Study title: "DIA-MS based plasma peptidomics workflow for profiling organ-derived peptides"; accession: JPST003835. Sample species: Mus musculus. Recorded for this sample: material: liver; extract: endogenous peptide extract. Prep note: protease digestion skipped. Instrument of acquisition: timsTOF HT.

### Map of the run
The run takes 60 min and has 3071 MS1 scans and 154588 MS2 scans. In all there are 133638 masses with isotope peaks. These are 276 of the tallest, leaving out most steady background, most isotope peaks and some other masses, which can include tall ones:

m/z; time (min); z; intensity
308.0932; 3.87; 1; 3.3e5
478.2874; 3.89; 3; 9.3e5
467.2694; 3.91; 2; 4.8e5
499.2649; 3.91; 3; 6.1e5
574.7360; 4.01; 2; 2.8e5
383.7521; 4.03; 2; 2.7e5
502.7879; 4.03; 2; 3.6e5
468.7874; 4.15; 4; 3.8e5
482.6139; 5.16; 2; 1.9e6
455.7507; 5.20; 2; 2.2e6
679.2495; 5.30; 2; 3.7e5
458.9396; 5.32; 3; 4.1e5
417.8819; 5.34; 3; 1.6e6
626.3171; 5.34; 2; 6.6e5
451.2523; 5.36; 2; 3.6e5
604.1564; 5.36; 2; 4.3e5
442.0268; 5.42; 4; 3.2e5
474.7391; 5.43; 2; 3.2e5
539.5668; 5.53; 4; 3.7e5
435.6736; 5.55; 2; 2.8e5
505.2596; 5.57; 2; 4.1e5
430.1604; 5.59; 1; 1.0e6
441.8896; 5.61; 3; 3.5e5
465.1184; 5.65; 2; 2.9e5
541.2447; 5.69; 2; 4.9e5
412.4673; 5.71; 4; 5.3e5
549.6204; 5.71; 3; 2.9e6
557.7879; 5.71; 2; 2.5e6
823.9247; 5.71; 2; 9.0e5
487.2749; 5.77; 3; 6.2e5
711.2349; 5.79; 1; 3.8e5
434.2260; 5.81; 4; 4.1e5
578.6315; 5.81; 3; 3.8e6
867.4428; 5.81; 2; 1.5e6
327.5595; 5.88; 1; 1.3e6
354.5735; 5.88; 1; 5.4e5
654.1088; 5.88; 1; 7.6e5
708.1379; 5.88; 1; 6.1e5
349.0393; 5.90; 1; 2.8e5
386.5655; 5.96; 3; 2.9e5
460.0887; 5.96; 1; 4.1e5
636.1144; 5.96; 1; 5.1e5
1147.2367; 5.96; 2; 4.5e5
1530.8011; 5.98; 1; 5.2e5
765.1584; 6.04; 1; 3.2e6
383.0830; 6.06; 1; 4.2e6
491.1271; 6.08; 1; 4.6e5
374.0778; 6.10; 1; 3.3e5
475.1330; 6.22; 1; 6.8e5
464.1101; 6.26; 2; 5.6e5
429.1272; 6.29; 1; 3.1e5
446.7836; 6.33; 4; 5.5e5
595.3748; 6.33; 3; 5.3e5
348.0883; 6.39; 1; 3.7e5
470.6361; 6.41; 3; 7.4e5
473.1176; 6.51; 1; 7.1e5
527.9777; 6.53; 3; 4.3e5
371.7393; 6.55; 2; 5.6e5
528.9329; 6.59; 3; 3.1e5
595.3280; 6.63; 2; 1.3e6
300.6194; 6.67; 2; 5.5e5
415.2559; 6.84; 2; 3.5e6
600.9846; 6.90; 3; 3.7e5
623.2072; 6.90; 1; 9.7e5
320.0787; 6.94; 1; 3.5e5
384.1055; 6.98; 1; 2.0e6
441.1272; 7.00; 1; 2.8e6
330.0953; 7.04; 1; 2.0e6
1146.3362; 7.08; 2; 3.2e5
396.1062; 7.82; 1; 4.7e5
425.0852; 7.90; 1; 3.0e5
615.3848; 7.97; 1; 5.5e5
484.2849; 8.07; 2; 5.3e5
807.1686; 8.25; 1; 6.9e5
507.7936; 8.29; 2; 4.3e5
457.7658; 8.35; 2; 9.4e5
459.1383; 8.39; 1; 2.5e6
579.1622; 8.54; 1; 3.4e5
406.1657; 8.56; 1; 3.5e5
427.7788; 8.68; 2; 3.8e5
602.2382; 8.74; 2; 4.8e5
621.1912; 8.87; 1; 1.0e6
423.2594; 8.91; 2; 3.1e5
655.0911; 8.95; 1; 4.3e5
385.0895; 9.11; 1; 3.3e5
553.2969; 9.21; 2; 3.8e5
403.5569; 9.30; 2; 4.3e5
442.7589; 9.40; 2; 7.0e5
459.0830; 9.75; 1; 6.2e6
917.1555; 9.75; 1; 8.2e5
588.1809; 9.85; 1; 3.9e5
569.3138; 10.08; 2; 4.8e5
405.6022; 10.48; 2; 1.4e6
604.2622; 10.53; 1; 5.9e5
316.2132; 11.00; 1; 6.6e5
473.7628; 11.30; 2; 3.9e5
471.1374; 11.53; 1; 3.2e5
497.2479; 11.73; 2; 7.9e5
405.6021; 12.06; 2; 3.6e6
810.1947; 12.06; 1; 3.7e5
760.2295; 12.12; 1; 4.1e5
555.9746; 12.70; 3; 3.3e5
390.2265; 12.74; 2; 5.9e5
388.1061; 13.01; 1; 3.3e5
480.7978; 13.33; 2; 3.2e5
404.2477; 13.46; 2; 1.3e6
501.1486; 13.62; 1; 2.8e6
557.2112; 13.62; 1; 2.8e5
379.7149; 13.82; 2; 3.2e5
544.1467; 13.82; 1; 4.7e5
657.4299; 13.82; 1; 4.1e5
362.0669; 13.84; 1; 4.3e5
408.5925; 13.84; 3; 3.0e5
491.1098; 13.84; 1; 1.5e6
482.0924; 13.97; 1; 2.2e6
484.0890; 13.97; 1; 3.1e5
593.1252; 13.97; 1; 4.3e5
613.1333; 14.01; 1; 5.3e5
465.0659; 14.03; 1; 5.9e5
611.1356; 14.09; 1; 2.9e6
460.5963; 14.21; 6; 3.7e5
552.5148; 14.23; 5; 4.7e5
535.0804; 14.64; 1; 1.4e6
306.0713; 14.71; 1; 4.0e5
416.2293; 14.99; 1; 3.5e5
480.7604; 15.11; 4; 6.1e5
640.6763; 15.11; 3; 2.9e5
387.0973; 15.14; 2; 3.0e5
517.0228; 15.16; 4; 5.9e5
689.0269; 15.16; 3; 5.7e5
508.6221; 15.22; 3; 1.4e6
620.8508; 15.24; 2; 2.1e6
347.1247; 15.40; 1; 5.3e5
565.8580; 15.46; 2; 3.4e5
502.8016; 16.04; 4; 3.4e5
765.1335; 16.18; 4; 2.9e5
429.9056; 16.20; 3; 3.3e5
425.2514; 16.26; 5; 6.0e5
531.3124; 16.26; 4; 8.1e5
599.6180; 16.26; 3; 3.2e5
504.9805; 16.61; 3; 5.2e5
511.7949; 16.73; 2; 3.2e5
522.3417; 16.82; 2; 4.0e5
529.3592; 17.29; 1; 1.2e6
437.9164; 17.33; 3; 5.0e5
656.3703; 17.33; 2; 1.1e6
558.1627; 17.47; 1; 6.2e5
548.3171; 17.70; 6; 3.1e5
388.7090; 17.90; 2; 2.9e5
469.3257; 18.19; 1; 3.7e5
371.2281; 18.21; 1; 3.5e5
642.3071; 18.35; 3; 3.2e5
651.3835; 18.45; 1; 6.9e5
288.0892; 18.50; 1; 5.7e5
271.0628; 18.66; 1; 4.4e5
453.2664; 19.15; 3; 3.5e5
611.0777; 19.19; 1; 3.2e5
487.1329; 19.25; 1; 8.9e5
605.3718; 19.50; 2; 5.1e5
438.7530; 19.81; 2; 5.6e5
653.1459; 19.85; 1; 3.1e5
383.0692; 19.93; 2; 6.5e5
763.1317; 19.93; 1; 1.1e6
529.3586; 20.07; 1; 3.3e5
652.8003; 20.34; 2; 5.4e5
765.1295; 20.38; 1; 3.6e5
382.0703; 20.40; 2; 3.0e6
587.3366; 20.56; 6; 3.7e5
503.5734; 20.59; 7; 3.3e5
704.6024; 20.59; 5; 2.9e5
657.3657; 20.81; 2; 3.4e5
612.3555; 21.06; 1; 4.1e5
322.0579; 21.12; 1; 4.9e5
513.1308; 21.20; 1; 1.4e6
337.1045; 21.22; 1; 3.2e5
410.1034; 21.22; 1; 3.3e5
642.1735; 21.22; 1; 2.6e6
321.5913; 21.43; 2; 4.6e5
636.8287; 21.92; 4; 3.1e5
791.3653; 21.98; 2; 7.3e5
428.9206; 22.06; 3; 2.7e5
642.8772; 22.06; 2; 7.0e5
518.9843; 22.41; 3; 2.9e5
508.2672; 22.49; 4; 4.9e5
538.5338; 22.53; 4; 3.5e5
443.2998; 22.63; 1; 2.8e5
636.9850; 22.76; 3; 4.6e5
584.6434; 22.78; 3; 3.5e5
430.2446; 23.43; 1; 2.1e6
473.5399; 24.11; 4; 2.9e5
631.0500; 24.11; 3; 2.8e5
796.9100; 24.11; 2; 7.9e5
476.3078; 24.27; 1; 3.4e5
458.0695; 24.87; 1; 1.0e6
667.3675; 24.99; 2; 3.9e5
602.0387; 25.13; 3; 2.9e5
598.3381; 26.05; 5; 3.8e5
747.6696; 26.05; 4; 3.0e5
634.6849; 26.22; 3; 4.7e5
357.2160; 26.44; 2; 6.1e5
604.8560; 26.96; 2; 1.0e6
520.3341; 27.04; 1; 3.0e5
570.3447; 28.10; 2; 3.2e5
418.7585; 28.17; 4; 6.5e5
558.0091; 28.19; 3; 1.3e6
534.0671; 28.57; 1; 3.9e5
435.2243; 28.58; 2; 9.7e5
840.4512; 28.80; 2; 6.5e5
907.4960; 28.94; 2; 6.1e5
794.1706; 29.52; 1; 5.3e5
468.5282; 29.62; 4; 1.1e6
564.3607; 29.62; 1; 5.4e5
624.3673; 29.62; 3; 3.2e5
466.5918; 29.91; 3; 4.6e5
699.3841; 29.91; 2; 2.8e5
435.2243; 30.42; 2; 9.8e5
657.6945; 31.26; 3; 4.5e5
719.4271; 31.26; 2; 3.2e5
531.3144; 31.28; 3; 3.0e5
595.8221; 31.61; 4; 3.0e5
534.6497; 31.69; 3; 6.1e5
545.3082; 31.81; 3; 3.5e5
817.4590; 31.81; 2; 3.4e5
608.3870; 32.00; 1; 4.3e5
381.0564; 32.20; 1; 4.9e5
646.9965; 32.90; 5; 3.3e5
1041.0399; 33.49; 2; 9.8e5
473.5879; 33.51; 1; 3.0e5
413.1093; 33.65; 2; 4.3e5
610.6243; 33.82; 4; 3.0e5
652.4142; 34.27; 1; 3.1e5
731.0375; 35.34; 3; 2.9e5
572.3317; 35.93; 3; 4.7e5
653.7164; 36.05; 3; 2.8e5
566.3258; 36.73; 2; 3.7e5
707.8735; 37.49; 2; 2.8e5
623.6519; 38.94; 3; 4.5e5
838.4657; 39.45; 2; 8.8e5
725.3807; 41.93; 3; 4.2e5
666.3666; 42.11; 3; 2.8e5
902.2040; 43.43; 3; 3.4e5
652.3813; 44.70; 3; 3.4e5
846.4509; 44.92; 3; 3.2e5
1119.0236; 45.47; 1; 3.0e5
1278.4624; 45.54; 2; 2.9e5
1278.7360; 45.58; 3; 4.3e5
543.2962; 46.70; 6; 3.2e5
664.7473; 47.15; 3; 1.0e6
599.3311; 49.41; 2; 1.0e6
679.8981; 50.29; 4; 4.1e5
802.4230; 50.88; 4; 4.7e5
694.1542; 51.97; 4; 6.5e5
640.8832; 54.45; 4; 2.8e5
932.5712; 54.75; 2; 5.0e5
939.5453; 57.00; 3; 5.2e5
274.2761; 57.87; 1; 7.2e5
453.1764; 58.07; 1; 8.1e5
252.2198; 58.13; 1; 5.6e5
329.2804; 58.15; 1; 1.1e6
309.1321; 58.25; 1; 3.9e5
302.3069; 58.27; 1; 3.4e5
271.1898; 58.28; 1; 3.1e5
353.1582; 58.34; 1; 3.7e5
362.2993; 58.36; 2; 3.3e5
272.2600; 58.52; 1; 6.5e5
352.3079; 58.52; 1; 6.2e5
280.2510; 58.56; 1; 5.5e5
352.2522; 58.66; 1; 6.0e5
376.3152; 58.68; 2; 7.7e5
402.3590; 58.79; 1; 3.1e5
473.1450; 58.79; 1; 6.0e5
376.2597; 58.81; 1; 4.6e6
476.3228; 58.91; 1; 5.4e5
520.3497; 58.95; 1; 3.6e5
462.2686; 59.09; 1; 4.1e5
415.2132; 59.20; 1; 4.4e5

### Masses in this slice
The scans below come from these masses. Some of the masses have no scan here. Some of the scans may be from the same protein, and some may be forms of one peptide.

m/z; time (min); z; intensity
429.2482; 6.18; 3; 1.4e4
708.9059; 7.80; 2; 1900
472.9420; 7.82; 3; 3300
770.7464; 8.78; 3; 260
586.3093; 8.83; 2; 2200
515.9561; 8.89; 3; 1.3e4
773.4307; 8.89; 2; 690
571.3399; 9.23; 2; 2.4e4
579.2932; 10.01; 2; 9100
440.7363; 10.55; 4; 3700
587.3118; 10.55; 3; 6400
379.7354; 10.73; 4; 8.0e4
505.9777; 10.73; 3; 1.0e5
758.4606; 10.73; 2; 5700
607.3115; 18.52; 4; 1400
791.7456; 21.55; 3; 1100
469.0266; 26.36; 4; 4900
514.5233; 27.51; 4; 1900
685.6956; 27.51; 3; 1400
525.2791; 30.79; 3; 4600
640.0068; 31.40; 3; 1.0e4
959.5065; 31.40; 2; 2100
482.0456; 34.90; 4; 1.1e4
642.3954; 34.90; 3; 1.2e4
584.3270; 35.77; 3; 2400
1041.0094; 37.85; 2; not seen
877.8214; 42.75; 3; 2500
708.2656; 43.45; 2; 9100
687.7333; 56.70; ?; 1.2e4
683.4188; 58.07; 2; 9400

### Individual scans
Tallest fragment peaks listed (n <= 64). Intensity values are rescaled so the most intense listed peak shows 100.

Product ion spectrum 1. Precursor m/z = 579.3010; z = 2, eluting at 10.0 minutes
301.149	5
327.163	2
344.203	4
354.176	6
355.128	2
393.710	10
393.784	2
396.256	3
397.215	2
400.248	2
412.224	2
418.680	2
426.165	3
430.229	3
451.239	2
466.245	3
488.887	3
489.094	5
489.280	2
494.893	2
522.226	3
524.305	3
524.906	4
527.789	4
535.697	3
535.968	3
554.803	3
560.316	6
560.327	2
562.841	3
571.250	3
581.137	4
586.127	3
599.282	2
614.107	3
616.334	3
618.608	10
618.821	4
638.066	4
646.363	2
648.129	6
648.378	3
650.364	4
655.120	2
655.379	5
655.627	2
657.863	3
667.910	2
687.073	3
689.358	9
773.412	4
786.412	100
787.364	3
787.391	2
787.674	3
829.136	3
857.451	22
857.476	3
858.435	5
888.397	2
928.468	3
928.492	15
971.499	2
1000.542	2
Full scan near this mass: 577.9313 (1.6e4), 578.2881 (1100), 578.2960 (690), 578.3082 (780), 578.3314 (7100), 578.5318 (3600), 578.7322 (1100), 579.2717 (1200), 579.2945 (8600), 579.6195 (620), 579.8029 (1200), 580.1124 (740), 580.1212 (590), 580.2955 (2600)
Identified fragments: {"y(5)": 489.280, "y(6) +A": 560.316, "y(7) +E": 689.358, "y(8) +P": 786.412, "y(8)++": 393.710, "y(9) +A": 857.451, "y(10) +A": 928.492, "b(4)": 301.149, "b(5)-H2O": 354.176}
Possible peptides:
1) ASAAAPEARSGLG (prob. 0.99)

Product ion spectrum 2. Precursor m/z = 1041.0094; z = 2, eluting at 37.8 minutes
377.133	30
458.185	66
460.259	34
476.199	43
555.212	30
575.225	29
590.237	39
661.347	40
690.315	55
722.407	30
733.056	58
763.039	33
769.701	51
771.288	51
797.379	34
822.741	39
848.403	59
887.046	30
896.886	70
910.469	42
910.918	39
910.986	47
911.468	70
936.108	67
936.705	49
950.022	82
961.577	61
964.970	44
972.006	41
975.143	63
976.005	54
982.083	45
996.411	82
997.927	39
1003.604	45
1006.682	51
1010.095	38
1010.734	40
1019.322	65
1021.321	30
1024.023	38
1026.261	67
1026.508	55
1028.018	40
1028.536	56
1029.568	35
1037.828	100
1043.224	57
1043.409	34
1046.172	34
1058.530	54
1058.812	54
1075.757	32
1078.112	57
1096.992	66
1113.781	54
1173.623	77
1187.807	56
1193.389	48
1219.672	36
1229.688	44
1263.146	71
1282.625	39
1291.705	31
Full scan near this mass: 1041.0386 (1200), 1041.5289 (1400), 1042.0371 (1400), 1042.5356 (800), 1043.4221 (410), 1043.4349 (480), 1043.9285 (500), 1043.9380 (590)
Identified fragments: -
Possible peptides: no confident match

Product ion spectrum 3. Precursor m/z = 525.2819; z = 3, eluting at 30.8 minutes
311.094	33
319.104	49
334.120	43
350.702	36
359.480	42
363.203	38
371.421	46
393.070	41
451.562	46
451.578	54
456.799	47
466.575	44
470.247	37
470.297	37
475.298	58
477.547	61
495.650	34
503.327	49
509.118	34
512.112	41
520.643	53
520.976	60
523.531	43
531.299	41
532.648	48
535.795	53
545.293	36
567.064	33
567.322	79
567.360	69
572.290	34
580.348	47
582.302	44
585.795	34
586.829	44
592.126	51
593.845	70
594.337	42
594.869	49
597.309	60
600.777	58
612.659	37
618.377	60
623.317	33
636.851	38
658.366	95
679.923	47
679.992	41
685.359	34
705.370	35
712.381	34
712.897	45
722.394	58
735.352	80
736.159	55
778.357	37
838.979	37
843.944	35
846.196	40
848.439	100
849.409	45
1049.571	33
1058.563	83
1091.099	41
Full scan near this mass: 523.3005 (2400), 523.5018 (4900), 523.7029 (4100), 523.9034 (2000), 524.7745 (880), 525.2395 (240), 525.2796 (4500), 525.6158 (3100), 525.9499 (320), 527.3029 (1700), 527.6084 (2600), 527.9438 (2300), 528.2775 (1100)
Identified fragments: {"y(4)": 572.290, "y(5) +Y": 735.352, "y(6) +L": 848.439, "y(8) +PI": 1058.563, "y(9)++ +K": 593.845, "b(10)++": 545.293, "y(12)-H2O++": 712.897}
Possible peptides:
1) MQAGKPILYSYFR (prob. 0.90)

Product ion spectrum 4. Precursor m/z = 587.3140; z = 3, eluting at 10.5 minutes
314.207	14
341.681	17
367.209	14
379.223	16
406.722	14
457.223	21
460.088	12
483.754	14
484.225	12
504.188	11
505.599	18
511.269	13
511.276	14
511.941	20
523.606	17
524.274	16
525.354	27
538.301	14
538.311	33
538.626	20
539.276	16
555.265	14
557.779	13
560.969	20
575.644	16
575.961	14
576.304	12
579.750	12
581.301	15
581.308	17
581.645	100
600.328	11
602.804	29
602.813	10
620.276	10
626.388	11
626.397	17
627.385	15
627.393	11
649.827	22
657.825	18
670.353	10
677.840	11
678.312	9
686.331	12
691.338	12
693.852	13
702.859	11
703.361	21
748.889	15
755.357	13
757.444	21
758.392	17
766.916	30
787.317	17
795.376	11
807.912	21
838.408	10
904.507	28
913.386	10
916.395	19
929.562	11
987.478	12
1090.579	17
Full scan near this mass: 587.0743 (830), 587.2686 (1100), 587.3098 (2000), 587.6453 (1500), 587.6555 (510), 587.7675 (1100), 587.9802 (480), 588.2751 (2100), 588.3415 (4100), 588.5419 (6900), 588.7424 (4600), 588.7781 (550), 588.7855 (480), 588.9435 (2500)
Identified fragments: {"y(4)": 525.354, "y(5) +T": 626.397, "y(6) +M": 757.444, "y(6)++": 379.223, "y(7) +F": 904.507, "y(9) +GE": 1090.579, "y(10)++ +N": 602.813, "y(13)+++ +KAQ": 511.276, "b(6)": 670.353, "y(11)-H2O++": 657.825, "y(12)-NH3++": 693.852, "b(5)-H2O": 538.301, "b(5)-NH3": 539.276, "b(8)-H2O": 838.408, "b(12)-NH3++": 678.312, "precursor-H2O+++": 581.308, "precursor-NH3+++": 581.645, "THK internal": 367.209}
Possible peptides:
1) EVKAQNGEFMTHKLK (prob. 0.90)

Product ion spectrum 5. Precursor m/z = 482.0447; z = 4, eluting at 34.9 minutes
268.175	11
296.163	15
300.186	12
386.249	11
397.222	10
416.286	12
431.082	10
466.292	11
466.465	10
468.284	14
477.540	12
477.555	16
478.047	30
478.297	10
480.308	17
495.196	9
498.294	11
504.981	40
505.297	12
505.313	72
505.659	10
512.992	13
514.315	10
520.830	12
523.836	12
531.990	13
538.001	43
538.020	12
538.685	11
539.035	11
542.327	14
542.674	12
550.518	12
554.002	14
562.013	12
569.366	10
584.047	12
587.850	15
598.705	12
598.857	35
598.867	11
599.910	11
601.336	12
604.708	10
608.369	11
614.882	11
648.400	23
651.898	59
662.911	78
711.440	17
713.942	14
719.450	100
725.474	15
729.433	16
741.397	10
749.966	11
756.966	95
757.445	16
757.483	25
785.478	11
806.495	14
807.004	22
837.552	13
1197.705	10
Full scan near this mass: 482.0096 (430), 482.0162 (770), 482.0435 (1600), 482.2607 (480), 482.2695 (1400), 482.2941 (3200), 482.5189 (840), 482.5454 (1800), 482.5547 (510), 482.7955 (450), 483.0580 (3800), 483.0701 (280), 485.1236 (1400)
Identified fragments: {"y(4)": 416.286, "y(10)++": 587.850, "y(11)++ +K": 651.898, "y(13)++ +PL": 756.966, "y(13)+++": 504.981, "y(14)++ +V": 806.495, "y(14)+++": 538.001, "y(16)+++ +SL": 604.708, "y(9)-H2O++": 514.315, "b(3)-H2O": 296.163, "precursor-H2O++++": 477.540, "PLKE internal": 468.284, "y(13)+++ isotope": 505.313, "y(14)++ isotope": 807.004}
Possible peptides:
1) [+42.0106]-ASLVPLKEKKLMEVKLG (prob. 0.90)

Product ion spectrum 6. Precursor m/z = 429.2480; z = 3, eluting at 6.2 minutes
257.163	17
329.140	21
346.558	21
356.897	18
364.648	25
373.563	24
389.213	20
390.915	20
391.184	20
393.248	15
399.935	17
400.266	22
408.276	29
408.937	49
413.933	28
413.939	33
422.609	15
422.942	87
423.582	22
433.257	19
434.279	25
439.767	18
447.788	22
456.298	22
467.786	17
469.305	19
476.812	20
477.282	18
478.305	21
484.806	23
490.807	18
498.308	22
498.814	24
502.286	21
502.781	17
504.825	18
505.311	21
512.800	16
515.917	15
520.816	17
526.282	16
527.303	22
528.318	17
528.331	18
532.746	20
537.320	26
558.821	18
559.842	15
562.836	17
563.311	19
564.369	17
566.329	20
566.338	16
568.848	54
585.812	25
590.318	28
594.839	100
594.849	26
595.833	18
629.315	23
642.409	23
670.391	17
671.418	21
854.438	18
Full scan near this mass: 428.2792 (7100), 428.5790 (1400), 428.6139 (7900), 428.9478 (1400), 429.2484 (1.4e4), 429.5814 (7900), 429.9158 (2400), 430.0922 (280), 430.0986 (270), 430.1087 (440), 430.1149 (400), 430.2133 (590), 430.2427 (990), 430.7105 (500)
Identified fragments: {"y(4)": 391.184, "y(6) +AK": 590.318, "y(10)++": 502.286, "y(11)++ +K": 566.329, "y(12)++ +G": 594.839, "b(10)++": 504.825, "y(7)-H2O": 629.315, "b(9)-NH3++": 439.767}
Possible peptides:
1) PGKLRSGAKLGSD (prob. 0.99)

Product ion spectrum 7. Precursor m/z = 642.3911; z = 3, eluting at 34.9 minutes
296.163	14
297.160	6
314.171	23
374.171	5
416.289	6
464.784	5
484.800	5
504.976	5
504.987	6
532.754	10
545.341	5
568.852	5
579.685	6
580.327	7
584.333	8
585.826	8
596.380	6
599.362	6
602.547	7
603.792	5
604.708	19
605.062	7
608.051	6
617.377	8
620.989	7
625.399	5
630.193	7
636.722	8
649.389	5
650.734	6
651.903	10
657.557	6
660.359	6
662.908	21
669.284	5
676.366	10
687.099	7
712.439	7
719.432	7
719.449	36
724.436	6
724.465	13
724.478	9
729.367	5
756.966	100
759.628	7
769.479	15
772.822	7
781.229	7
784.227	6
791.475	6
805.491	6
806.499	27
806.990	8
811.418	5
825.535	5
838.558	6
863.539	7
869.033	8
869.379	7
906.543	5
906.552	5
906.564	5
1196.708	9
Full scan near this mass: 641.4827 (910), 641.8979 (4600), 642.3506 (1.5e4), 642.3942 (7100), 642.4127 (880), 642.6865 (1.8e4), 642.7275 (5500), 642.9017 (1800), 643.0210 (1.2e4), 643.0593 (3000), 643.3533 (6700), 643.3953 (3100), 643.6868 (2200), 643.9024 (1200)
The same neutral mass as scan 5, at another charge and at about the same time. The peaks in common include that scan's y(4), y(11)++, y(13)++, y(14)++ and y(16)+++.
Identified fragments: {"y(4)": 416.289, "y(6) +ME": 676.366, "y(11)++": 651.903, "y(13)++ +PL": 756.966, "y(14)++ +V": 806.499, "y(16)++ +SL": 906.552, "y(16)+++": 604.708, "b(3) +[+42.0106]-ASL": 314.171, "b(10)++": 568.852, "b(11)++ +L": 625.399, "b(15)++": 869.033, "b(3)-H2O": 296.163, "precursor-NH3+++": 636.722, "PLKEK internal": 596.380, "PLKEKK internal": 724.478}
Possible peptides:
1) [+42.0106]-ASLVPLKEKKLMEVKLG (prob. 0.99)

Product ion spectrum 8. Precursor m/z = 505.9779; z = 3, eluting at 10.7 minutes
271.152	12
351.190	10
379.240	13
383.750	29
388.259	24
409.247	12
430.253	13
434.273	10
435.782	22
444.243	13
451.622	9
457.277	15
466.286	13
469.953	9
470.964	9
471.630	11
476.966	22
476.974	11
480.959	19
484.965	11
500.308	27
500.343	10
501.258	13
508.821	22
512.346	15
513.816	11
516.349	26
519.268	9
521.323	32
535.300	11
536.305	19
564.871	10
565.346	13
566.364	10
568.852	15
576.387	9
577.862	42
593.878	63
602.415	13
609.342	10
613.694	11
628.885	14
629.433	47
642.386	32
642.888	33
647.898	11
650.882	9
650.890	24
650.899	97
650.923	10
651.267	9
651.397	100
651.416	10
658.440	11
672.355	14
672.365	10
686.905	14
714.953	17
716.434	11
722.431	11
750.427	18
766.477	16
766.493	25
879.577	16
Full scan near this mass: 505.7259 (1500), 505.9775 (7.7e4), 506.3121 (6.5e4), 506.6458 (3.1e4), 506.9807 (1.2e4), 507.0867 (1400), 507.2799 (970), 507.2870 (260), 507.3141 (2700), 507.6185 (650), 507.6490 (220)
Identified fragments: {"y(3) +KLQ": 388.259, "y(4) +K": 516.349, "y(5) +L": 629.433, "y(6) +H": 766.493, "y(6)++": 383.750, "y(7) +L": 879.577, "y(8)++ +H": 508.821, "y(10)++ +GI": 593.878, "y(11)++ +N": 650.899, "y(12)++ +K": 714.953, "y(12)+++": 476.966, "b(7)": 750.427, "b(8)++ +H": 444.243, "b(11)++ +LKK": 628.885, "y(11)-NH3++": 642.386, "a(7)": 722.431, "precursor-NH3+++": 500.308, "y(11)-NH3++ isotope": 642.888, "y(11)++ isotope": 651.397}
Possible peptides:
1) SKNGIHLHLKKLQ (prob. 0.99)

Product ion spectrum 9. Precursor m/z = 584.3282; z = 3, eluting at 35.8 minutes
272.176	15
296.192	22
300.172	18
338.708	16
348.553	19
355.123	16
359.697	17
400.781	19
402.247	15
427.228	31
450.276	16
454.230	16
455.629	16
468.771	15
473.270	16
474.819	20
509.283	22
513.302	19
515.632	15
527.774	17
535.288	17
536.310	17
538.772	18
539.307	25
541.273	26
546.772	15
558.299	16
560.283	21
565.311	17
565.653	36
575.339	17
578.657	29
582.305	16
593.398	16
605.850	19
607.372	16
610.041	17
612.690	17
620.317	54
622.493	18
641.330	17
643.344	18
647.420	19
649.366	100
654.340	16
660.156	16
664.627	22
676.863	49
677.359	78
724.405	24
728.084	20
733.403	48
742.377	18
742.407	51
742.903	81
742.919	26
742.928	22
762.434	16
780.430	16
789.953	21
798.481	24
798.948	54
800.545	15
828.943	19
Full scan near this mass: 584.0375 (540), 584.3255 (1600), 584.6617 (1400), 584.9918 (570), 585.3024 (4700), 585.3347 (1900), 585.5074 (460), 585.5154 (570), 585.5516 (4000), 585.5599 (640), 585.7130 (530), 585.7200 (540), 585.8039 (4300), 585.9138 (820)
Identified fragments: {"y(6)": 800.545, "y(10)++": 605.850, "y(11)++ +S": 649.366, "y(12)++ +W": 742.407, "y(13)++ +L": 798.948, "b(5)": 541.273, "y(12)-H2O++": 733.403, "y(12)++ isotope": 742.903}
Possible peptides:
1) GPLWSGSHEWKKLIL (prob. 0.90)

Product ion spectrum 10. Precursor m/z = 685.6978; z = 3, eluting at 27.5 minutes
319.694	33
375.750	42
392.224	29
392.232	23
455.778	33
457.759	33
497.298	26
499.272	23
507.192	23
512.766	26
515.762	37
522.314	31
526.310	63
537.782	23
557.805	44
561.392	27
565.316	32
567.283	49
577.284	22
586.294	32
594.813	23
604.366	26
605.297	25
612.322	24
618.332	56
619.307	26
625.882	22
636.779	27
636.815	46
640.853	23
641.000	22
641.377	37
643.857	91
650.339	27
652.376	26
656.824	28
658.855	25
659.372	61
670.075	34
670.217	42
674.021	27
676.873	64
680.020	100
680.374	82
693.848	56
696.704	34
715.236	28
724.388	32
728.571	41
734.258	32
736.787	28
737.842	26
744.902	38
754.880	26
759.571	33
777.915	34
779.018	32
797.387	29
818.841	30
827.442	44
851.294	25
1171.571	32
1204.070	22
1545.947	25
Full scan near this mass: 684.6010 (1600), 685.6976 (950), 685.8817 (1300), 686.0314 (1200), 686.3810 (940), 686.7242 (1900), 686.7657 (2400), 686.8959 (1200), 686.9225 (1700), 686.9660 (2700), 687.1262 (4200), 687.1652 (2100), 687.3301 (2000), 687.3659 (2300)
Identified fragments: {"y(4)": 526.310, "y(7)++ +VGT": 392.224, "y(10)++ +TET": 557.805, "y(14)++": 744.902, "y(17)+++ +HNL": 618.332, "b(5)": 567.283, "b(6) +L": 680.374, "b(7) +F": 827.442, "b(11)": 1171.571, "b(11)++": 586.294, "b(12)++ +T": 636.815, "b(10)-H2O++": 512.766, "b(11)-H2O++": 577.284, "a(6)": 652.376, "precursor-NH3+++": 680.020}
Possible peptides:
1) TTHNLLFGGTETVGTTLRH (prob. 0.90)

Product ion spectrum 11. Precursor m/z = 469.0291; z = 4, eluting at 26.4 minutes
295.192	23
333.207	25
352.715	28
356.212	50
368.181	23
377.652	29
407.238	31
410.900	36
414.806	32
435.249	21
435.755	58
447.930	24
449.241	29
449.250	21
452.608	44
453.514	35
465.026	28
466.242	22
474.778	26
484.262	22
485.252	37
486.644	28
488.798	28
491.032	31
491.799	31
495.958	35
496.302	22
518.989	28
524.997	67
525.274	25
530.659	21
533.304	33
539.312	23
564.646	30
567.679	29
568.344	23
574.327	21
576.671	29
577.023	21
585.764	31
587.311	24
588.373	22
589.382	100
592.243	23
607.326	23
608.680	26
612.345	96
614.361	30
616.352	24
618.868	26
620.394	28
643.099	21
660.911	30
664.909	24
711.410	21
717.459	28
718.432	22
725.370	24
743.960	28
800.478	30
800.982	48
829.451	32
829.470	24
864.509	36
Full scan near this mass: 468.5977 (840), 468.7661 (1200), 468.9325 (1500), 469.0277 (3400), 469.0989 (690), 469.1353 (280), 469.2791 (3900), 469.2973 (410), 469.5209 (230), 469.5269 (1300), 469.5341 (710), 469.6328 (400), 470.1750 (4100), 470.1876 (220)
Identified fragments: {"y(4)": 525.274, "y(8)++": 488.798, "b(5)": 612.345, "b(6) +V": 711.410, "b(6)++": 356.212, "b(7)++ +W": 449.250, "b(12)+++": 495.958, "b(4)-H2O": 466.242}
Possible peptides:
1) ERPTKVWLPKLHLQQ (prob. 0.70)

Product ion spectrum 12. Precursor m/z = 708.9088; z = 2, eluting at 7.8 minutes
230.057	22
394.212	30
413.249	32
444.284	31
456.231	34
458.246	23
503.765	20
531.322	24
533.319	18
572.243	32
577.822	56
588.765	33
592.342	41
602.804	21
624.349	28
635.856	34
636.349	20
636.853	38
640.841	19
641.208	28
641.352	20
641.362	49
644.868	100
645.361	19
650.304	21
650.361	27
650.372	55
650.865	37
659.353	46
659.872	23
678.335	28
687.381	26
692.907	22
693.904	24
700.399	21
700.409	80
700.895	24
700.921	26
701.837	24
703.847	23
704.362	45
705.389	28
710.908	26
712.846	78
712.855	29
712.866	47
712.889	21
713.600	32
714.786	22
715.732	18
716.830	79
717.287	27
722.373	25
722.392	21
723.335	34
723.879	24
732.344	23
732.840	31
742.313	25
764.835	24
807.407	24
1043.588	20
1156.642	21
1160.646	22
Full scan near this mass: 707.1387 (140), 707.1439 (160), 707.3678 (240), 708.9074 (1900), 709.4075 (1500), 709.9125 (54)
Identified fragments: {"y(4)": 444.284, "y(5) +S": 531.322, "y(11)": 1160.646, "y(12)++ +Q": 644.868, "b(12)++": 650.372, "y(12)-H2O++": 635.856, "y(12)-NH3++": 636.349, "b(12)-H2O++": 641.362, "precursor-NH3++": 700.399, "precursor-NH3++ isotope": 700.895}
Possible peptides:
1) KQSVDKVTSPTKV (prob. 0.90)

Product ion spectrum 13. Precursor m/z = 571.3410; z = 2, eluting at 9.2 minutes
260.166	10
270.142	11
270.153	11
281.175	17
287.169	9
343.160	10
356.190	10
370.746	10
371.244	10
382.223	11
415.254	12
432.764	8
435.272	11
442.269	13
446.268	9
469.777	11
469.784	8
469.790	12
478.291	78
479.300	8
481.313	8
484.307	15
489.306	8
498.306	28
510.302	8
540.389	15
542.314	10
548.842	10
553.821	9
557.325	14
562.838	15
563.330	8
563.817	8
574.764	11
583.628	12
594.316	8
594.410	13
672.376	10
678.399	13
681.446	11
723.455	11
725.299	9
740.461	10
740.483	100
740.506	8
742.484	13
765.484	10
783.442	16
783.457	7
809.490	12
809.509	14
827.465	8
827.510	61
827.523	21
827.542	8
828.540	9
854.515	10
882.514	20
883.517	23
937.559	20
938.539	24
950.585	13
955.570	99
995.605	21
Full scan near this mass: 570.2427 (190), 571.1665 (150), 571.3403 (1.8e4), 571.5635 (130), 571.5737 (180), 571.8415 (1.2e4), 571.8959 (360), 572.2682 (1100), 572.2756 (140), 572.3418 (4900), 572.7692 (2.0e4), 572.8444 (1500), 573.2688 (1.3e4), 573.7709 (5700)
Identified fragments: -
Possible peptides: unassigned
A peptide near this m/z would explain some peaks: SVQSPRKVLQ, 2+, precursor 571.34. Ions: b(7) 783.442, y(7) 827.510, b(8) 882.514, y(8) 955.570, b(9) 995.605

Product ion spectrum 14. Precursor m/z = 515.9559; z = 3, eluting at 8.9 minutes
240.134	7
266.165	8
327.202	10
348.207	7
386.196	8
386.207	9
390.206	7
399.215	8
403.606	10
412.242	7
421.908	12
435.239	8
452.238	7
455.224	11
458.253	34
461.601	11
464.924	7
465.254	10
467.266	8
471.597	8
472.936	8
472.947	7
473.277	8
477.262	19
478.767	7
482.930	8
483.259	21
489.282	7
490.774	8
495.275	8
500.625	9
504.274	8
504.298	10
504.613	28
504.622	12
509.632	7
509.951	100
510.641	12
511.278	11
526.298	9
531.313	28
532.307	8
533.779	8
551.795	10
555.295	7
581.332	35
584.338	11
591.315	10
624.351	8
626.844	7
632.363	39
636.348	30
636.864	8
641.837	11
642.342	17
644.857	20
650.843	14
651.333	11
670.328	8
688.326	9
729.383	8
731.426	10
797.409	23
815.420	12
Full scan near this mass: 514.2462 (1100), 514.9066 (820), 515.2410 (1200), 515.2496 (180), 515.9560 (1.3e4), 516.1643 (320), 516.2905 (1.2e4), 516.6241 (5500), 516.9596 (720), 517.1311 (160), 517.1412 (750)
Identified fragments: {"y(5)": 531.313, "y(5)++": 266.165, "y(6) +T": 632.363, "y(7) +V": 731.426, "y(12)++": 644.857, "b(3) +EKQ": 386.207, "b(7)": 815.420, "b(10)++ +VTS": 551.795, "b(12)++ +PT": 650.843, "y(9)-H2O++": 478.767, "y(12)-NH3++": 636.348, "b(2)-H2O": 240.134, "b(4)-H2O": 455.224, "b(7)-H2O": 797.409, "b(7)-H2O++": 399.215, "b(11)-H2O++": 591.315, "b(12)-H2O++": 641.837, "precursor-H2O+++": 509.951, "PTK internal": 327.202}
Possible peptides:
1) EKQSVDKVTSPTKV (prob. 0.99)

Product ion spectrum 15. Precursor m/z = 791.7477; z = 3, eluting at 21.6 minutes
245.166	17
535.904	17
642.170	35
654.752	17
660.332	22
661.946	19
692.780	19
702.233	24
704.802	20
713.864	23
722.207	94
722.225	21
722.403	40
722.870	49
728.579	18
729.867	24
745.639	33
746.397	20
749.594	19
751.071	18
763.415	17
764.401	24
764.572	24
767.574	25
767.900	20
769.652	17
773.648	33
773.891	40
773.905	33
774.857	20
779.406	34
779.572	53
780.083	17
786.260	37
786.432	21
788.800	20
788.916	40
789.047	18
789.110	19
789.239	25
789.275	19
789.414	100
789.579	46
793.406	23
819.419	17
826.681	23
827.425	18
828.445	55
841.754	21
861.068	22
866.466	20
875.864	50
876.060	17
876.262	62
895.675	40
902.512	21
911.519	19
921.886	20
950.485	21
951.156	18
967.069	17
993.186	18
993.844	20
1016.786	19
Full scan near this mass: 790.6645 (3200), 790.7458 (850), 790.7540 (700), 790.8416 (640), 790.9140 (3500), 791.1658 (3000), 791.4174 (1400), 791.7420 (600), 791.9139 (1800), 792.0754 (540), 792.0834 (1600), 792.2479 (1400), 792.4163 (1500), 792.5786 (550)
Identified fragments: -
Possible peptides: none found

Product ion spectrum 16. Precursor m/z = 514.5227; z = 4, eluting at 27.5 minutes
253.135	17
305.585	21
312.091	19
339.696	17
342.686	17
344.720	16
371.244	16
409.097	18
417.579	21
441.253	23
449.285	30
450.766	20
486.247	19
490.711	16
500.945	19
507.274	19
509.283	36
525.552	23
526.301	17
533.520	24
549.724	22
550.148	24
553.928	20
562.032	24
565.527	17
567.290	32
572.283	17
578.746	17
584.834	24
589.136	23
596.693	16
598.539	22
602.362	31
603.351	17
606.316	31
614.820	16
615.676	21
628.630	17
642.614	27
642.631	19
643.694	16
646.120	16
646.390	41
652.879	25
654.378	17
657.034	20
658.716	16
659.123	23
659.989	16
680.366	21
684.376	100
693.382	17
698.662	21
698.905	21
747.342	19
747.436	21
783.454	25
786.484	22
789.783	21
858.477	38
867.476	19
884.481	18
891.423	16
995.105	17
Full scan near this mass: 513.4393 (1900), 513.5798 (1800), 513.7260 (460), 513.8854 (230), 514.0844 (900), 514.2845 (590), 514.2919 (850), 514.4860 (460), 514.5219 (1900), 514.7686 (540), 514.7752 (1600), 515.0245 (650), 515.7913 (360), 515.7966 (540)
The same neutral mass as scan 10, in a different charge state and at about the same time. Recurring here: that scan's b(5), b(6) and y(4).
Identified fragments: {"y(4)": 526.301, "y(6) +GT": 684.376, "y(7) +V": 783.454, "y(8) +T": 884.481, "y(9)++ +E": 507.274, "y(12)++ +GGT": 614.820, "b(5)": 567.290, "b(6) +L": 680.366, "y(4)-NH3": 509.283, "y(8)-NH3": 867.476, "y(12)-NH3++": 606.316}
Possible peptides:
1) TTHNLLFGGTETVGTTLRH (prob. 0.90)

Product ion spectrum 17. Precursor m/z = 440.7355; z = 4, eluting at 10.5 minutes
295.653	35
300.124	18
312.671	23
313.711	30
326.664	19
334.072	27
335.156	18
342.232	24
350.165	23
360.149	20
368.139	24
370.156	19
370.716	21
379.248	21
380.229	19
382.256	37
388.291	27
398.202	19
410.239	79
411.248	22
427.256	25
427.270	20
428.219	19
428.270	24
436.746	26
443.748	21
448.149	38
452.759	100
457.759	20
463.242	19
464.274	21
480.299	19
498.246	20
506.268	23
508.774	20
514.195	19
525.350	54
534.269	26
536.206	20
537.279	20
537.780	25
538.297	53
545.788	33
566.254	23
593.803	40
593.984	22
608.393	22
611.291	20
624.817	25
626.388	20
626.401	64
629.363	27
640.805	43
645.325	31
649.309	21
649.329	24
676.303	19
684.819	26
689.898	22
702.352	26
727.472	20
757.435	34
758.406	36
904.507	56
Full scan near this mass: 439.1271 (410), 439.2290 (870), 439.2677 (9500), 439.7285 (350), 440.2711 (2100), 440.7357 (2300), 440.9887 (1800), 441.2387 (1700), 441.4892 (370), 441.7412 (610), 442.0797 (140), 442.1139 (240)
Same neutral mass as scan 4, in a different charge state and at about the same time. The peaks in common include that scan's y(4), y(5), y(6) and y(7).
Identified fragments: {"y(3) +KLK": 388.291, "y(4) +H": 525.350, "y(5) +T": 626.401, "y(6) +M": 757.435, "y(7) +F": 904.507, "y(7)++": 452.759, "y(9)++ +GE": 545.788, "y(12)++ +AQN": 702.352, "y(5)-H2O": 608.393, "y(7)-H2O++": 443.748, "y(9)-NH3++": 537.279, "y(10)-H2O++": 593.803, "b(4)-H2O": 410.239, "b(5)-H2O": 538.297, "MTH internal": 370.156, "HKL internal": 379.248, "MTHK internal": 498.246, "y(9)-NH3++ isotope": 537.780}
Possible peptides:
1) EVKAQNGEFMTHKLK (prob. 0.99)

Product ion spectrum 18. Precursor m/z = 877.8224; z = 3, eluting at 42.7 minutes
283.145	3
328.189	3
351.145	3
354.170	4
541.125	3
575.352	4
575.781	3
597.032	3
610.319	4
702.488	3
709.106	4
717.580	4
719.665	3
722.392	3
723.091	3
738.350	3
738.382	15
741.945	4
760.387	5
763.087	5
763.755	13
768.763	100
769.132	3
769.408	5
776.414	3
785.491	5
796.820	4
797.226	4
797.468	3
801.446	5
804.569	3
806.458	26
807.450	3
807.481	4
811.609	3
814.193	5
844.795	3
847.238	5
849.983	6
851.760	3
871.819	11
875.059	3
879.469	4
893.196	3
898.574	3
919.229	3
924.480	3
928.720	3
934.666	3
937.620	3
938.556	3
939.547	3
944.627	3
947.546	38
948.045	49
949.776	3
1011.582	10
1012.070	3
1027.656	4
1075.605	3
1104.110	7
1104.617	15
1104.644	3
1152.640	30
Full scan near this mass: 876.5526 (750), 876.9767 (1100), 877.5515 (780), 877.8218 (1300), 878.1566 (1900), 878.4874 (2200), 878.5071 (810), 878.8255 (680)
Identified fragments: {"y(5)": 575.352, "y(7) +PL": 785.491, "y(8) +L": 898.574, "y(17)++": 947.546, "y(18)++ +Q": 1011.582, "y(19)++ +Q": 1075.605, "y(20)++ +G": 1104.110, "y(21)++ +P": 1152.640, "y(21)+++": 768.763, "y(22)+++ +L": 806.458, "y(23)+++ +D": 844.795, "b(3) +VDL": 328.189, "b(6) +PGQ": 610.319, "b(7) +Q": 738.382, "y(14)-NH3++": 797.468, "y(17)-H2O++": 938.556, "precursor-H2O+++": 871.819, "y(17)++ isotope": 948.045, "y(20)++ isotope": 1104.617}
Possible peptides:
1) VDLPGQQPVSEQAQQKLPLPALFK (prob. 0.90)

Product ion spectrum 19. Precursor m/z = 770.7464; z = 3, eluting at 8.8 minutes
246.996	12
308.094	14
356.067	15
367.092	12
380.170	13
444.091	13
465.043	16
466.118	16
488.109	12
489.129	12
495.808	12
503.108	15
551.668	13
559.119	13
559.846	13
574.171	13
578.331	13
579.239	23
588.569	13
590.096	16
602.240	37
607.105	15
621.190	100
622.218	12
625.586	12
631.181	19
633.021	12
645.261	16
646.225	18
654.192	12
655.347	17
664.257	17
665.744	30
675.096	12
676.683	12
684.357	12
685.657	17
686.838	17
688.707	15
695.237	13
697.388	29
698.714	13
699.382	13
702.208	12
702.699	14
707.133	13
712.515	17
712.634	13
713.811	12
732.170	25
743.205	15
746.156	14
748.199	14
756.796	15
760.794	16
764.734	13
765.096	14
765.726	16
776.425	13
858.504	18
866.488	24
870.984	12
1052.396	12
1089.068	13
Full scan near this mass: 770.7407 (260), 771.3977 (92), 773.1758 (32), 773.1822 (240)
Identified fragments: {"y(10)++": 559.846, "y(15)++": 866.488, "y(18)+++ +AQY": 698.714, "b(5)": 579.239, "precursor-H2O+++": 764.734}
Possible peptides:
1) TDAQYHAYIEKSKKLGKKSD (prob. 0.60)

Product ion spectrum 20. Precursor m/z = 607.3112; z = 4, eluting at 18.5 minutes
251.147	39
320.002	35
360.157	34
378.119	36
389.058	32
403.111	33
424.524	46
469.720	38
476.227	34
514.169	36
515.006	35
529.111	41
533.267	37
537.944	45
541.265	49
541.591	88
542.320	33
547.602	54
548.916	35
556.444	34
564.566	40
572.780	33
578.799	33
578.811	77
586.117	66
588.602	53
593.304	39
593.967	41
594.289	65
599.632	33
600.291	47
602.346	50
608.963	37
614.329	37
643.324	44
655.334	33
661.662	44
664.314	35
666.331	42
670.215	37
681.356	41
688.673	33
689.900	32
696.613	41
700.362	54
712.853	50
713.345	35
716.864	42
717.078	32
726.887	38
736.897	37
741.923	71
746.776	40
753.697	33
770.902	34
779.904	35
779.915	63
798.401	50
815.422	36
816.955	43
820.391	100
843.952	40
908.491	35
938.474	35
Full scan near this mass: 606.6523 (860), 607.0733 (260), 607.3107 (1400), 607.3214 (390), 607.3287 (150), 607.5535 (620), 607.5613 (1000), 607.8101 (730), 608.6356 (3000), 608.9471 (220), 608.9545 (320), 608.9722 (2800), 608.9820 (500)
Identified fragments: {"y(9)++": 578.811, "y(10)++ +A": 614.329, "y(12)++ +TA": 700.362, "y(13)-H2O++": 726.887, "y(14)-NH3++": 770.902}
Possible peptides:
1) AGEGLGQQGASATAAPETREHLFK (prob. 0.60)

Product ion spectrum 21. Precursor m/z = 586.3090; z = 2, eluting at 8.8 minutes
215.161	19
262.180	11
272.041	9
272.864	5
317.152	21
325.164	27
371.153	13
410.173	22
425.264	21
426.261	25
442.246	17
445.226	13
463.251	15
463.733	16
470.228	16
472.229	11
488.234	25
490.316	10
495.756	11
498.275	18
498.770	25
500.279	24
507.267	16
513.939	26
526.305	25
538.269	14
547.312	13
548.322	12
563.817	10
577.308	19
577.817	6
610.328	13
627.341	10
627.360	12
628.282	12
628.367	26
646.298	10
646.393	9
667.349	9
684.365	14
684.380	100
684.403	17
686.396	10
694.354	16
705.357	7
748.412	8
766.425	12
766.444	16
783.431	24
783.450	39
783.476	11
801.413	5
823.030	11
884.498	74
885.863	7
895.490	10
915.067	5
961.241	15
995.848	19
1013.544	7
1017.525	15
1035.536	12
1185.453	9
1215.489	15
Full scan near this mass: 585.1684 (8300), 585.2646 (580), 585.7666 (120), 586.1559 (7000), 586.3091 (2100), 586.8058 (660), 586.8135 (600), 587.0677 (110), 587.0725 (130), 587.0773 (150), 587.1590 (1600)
Relative to scan 16, this peptide measures about 883.46 Da lighter. Shared peaks include scan 16's y(4), y(6), y(7), y(8) and y(9)++.
Identified fragments: {"y(3) +LRH": 425.264, "y(4) +T": 526.305, "y(5) +T": 627.360, "y(6) +G": 684.380, "y(7) +V": 783.450, "y(8) +T": 884.498, "y(9) +E": 1013.544, "y(9)++": 507.267, "b(5)": 488.234, "b(7) +GT": 646.298, "y(5)-NH3": 610.328, "y(6)-NH3": 667.349, "y(7)-NH3": 766.425, "y(9)-H2O++": 498.275, "b(4)-H2O": 371.153, "b(5)-H2O": 470.228, "b(7)-H2O": 628.282, "precursor-H2O++": 577.308}
Possible peptides:
1) GTETVGTTLRH (prob. 0.99)

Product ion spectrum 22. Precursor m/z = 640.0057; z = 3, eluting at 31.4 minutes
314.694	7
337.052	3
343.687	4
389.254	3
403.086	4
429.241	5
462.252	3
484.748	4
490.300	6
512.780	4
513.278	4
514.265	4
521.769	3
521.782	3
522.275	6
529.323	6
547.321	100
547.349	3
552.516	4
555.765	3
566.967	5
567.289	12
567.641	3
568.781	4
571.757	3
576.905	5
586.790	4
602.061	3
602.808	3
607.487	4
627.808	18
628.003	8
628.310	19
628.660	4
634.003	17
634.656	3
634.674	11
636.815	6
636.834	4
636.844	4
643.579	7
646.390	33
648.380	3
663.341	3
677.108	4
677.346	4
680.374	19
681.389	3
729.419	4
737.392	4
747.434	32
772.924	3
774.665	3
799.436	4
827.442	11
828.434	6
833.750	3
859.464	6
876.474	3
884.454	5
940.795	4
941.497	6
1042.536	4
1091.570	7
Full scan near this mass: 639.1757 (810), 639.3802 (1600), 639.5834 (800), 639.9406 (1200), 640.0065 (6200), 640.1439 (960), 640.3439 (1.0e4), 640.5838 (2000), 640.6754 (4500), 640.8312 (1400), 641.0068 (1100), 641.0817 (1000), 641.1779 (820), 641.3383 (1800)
Relative to scan 16, the neutral mass is about 137.07 Da lighter. The peaks in common include that scan's b(5) and b(6). Moved by the same mass: that scan's y(6) to 547.321 (y(5) here), y(7) to 646.390 (y(6) here).
Identified fragments: {"y(3) +TLR": 389.254, "y(4) +T": 490.300, "y(5) +G": 547.321, "y(6) +V": 646.390, "y(7) +T": 747.434, "y(8) +E": 876.474, "y(11) +GGT": 1091.570, "b(5)": 567.289, "b(6) +L": 680.374, "b(7) +F": 827.442, "b(10) +GGT": 1042.536, "b(10)++": 521.769, "b(12)++ +ET": 636.815, "y(6)-H2O++": 314.694, "y(7)-H2O": 729.419, "b(6)-NH3": 663.341, "b(12)-H2O++": 627.808, "b(13)-H2O++": 677.346, "precursor-H2O+++": 634.003, "b(12)-H2O++ isotope": 628.310}
Possible peptides:
1) TTHNLLFGGTETVGTTLR (prob. 0.99)

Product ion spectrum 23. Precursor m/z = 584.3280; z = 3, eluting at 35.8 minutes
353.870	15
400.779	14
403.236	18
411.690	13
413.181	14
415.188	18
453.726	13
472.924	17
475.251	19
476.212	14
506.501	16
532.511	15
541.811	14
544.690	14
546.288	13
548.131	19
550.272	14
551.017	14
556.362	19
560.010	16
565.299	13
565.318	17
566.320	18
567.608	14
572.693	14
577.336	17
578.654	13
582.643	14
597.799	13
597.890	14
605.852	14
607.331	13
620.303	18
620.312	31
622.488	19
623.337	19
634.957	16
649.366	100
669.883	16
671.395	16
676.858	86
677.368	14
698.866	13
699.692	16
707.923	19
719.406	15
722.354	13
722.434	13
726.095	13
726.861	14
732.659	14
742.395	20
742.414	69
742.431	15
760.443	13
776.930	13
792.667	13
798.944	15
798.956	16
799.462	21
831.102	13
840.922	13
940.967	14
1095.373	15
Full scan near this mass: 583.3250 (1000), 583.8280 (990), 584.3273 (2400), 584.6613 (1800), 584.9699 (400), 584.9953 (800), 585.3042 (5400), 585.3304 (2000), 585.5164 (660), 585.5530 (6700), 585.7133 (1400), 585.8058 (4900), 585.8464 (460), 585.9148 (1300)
The same precursor as scan 9 and at about the same time. Recurring here: that scan's y(10)++, y(11)++, y(12)++ and y(13)++.
Identified fragments: {"y(6)++": 400.779, "y(9)++ +SHE": 577.336, "y(10)++ +G": 605.852, "y(11)++ +S": 649.366, "y(12)++ +W": 742.414, "y(13)++ +L": 798.944, "y(14)+++ +P": 565.318, "b(9)++": 476.212, "precursor-NH3+++": 578.654, "WKKL internal": 556.362}
Possible peptides:
1) GPLWSGSHEWKKLIL (prob. 0.90)

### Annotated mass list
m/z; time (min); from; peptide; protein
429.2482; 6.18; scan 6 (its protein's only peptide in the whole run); PGKLRSGAKLGSD; Ddx21 (rests on one peptide)
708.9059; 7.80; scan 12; KQSVDKVTSPTKV; Cald1
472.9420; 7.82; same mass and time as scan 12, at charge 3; KQSVDKVTSPTKV; Cald1
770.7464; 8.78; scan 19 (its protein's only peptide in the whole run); TDAQYHAYIEKSKKLGKKSD (uncertain); Msmo1, if the peptide is right (rests on one peptide)
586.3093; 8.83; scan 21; GTETVGTTLRH; Cyp2f2
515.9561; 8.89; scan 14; EKQSVDKVTSPTKV; Cald1
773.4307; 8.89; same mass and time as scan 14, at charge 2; EKQSVDKVTSPTKV; Cald1
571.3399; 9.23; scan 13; no label; -
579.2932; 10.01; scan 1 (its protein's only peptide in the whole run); ASAAAPEARSGLG; Ampd2 (rests on one peptide)
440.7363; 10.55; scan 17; EVKAQNGEFMTHKLK; Cald1
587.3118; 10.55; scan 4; EVKAQNGEFMTHKLK; Cald1
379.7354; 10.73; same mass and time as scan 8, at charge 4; SKNGIHLHLKKLQ; Cyp4a12a (or a close relative)
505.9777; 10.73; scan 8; SKNGIHLHLKKLQ; Cyp4a12a (or a close relative)
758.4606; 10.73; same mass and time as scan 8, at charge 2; SKNGIHLHLKKLQ; Cyp4a12a (or a close relative)
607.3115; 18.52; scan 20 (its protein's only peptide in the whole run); AGEGLGQQGASATAAPETREHLFK (uncertain); Rab32, if the peptide is right (rests on one peptide)
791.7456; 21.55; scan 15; no label; -
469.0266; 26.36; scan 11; ERPTKVWLPKLHLQQ (uncertain); Serpinf2, if the peptide is right
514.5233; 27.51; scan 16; TTHNLLFGGTETVGTTLRH; Cyp2f2
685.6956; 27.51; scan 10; TTHNLLFGGTETVGTTLRH; Cyp2f2
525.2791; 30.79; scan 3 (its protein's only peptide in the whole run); MQAGKPILYSYFR; Gstz1 (rests on one peptide)
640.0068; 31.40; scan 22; TTHNLLFGGTETVGTTLR; Cyp2f2
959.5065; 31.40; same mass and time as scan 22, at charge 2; TTHNLLFGGTETVGTTLR; Cyp2f2
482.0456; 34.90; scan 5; [+42.0106]-ASLVPLKEKKLMEVKLG; Atp5mf
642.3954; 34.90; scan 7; [+42.0106]-ASLVPLKEKKLMEVKLG; Atp5mf
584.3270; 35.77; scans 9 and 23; GPLWSGSHEWKKLIL; Rnaset2b
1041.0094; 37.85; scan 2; no label; -
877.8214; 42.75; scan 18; VDLPGQQPVSEQAQQKLPLPALFK; Serpinf2
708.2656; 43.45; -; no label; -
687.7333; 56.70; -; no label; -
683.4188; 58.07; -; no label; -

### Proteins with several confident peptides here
- Scans 4, 12, 14 and 17: 3 peptides of Caldesmon 1 (Cald1, E9QA15). These scans cover residues 467-481 and 755-768 of its 768 residues.
- Scans 10, 16, 21 and 22: 3 peptides of Cytochrome P450 2F2 (Cyp2f2, P33267). These scans cover residues 291-309 of its 491 residues.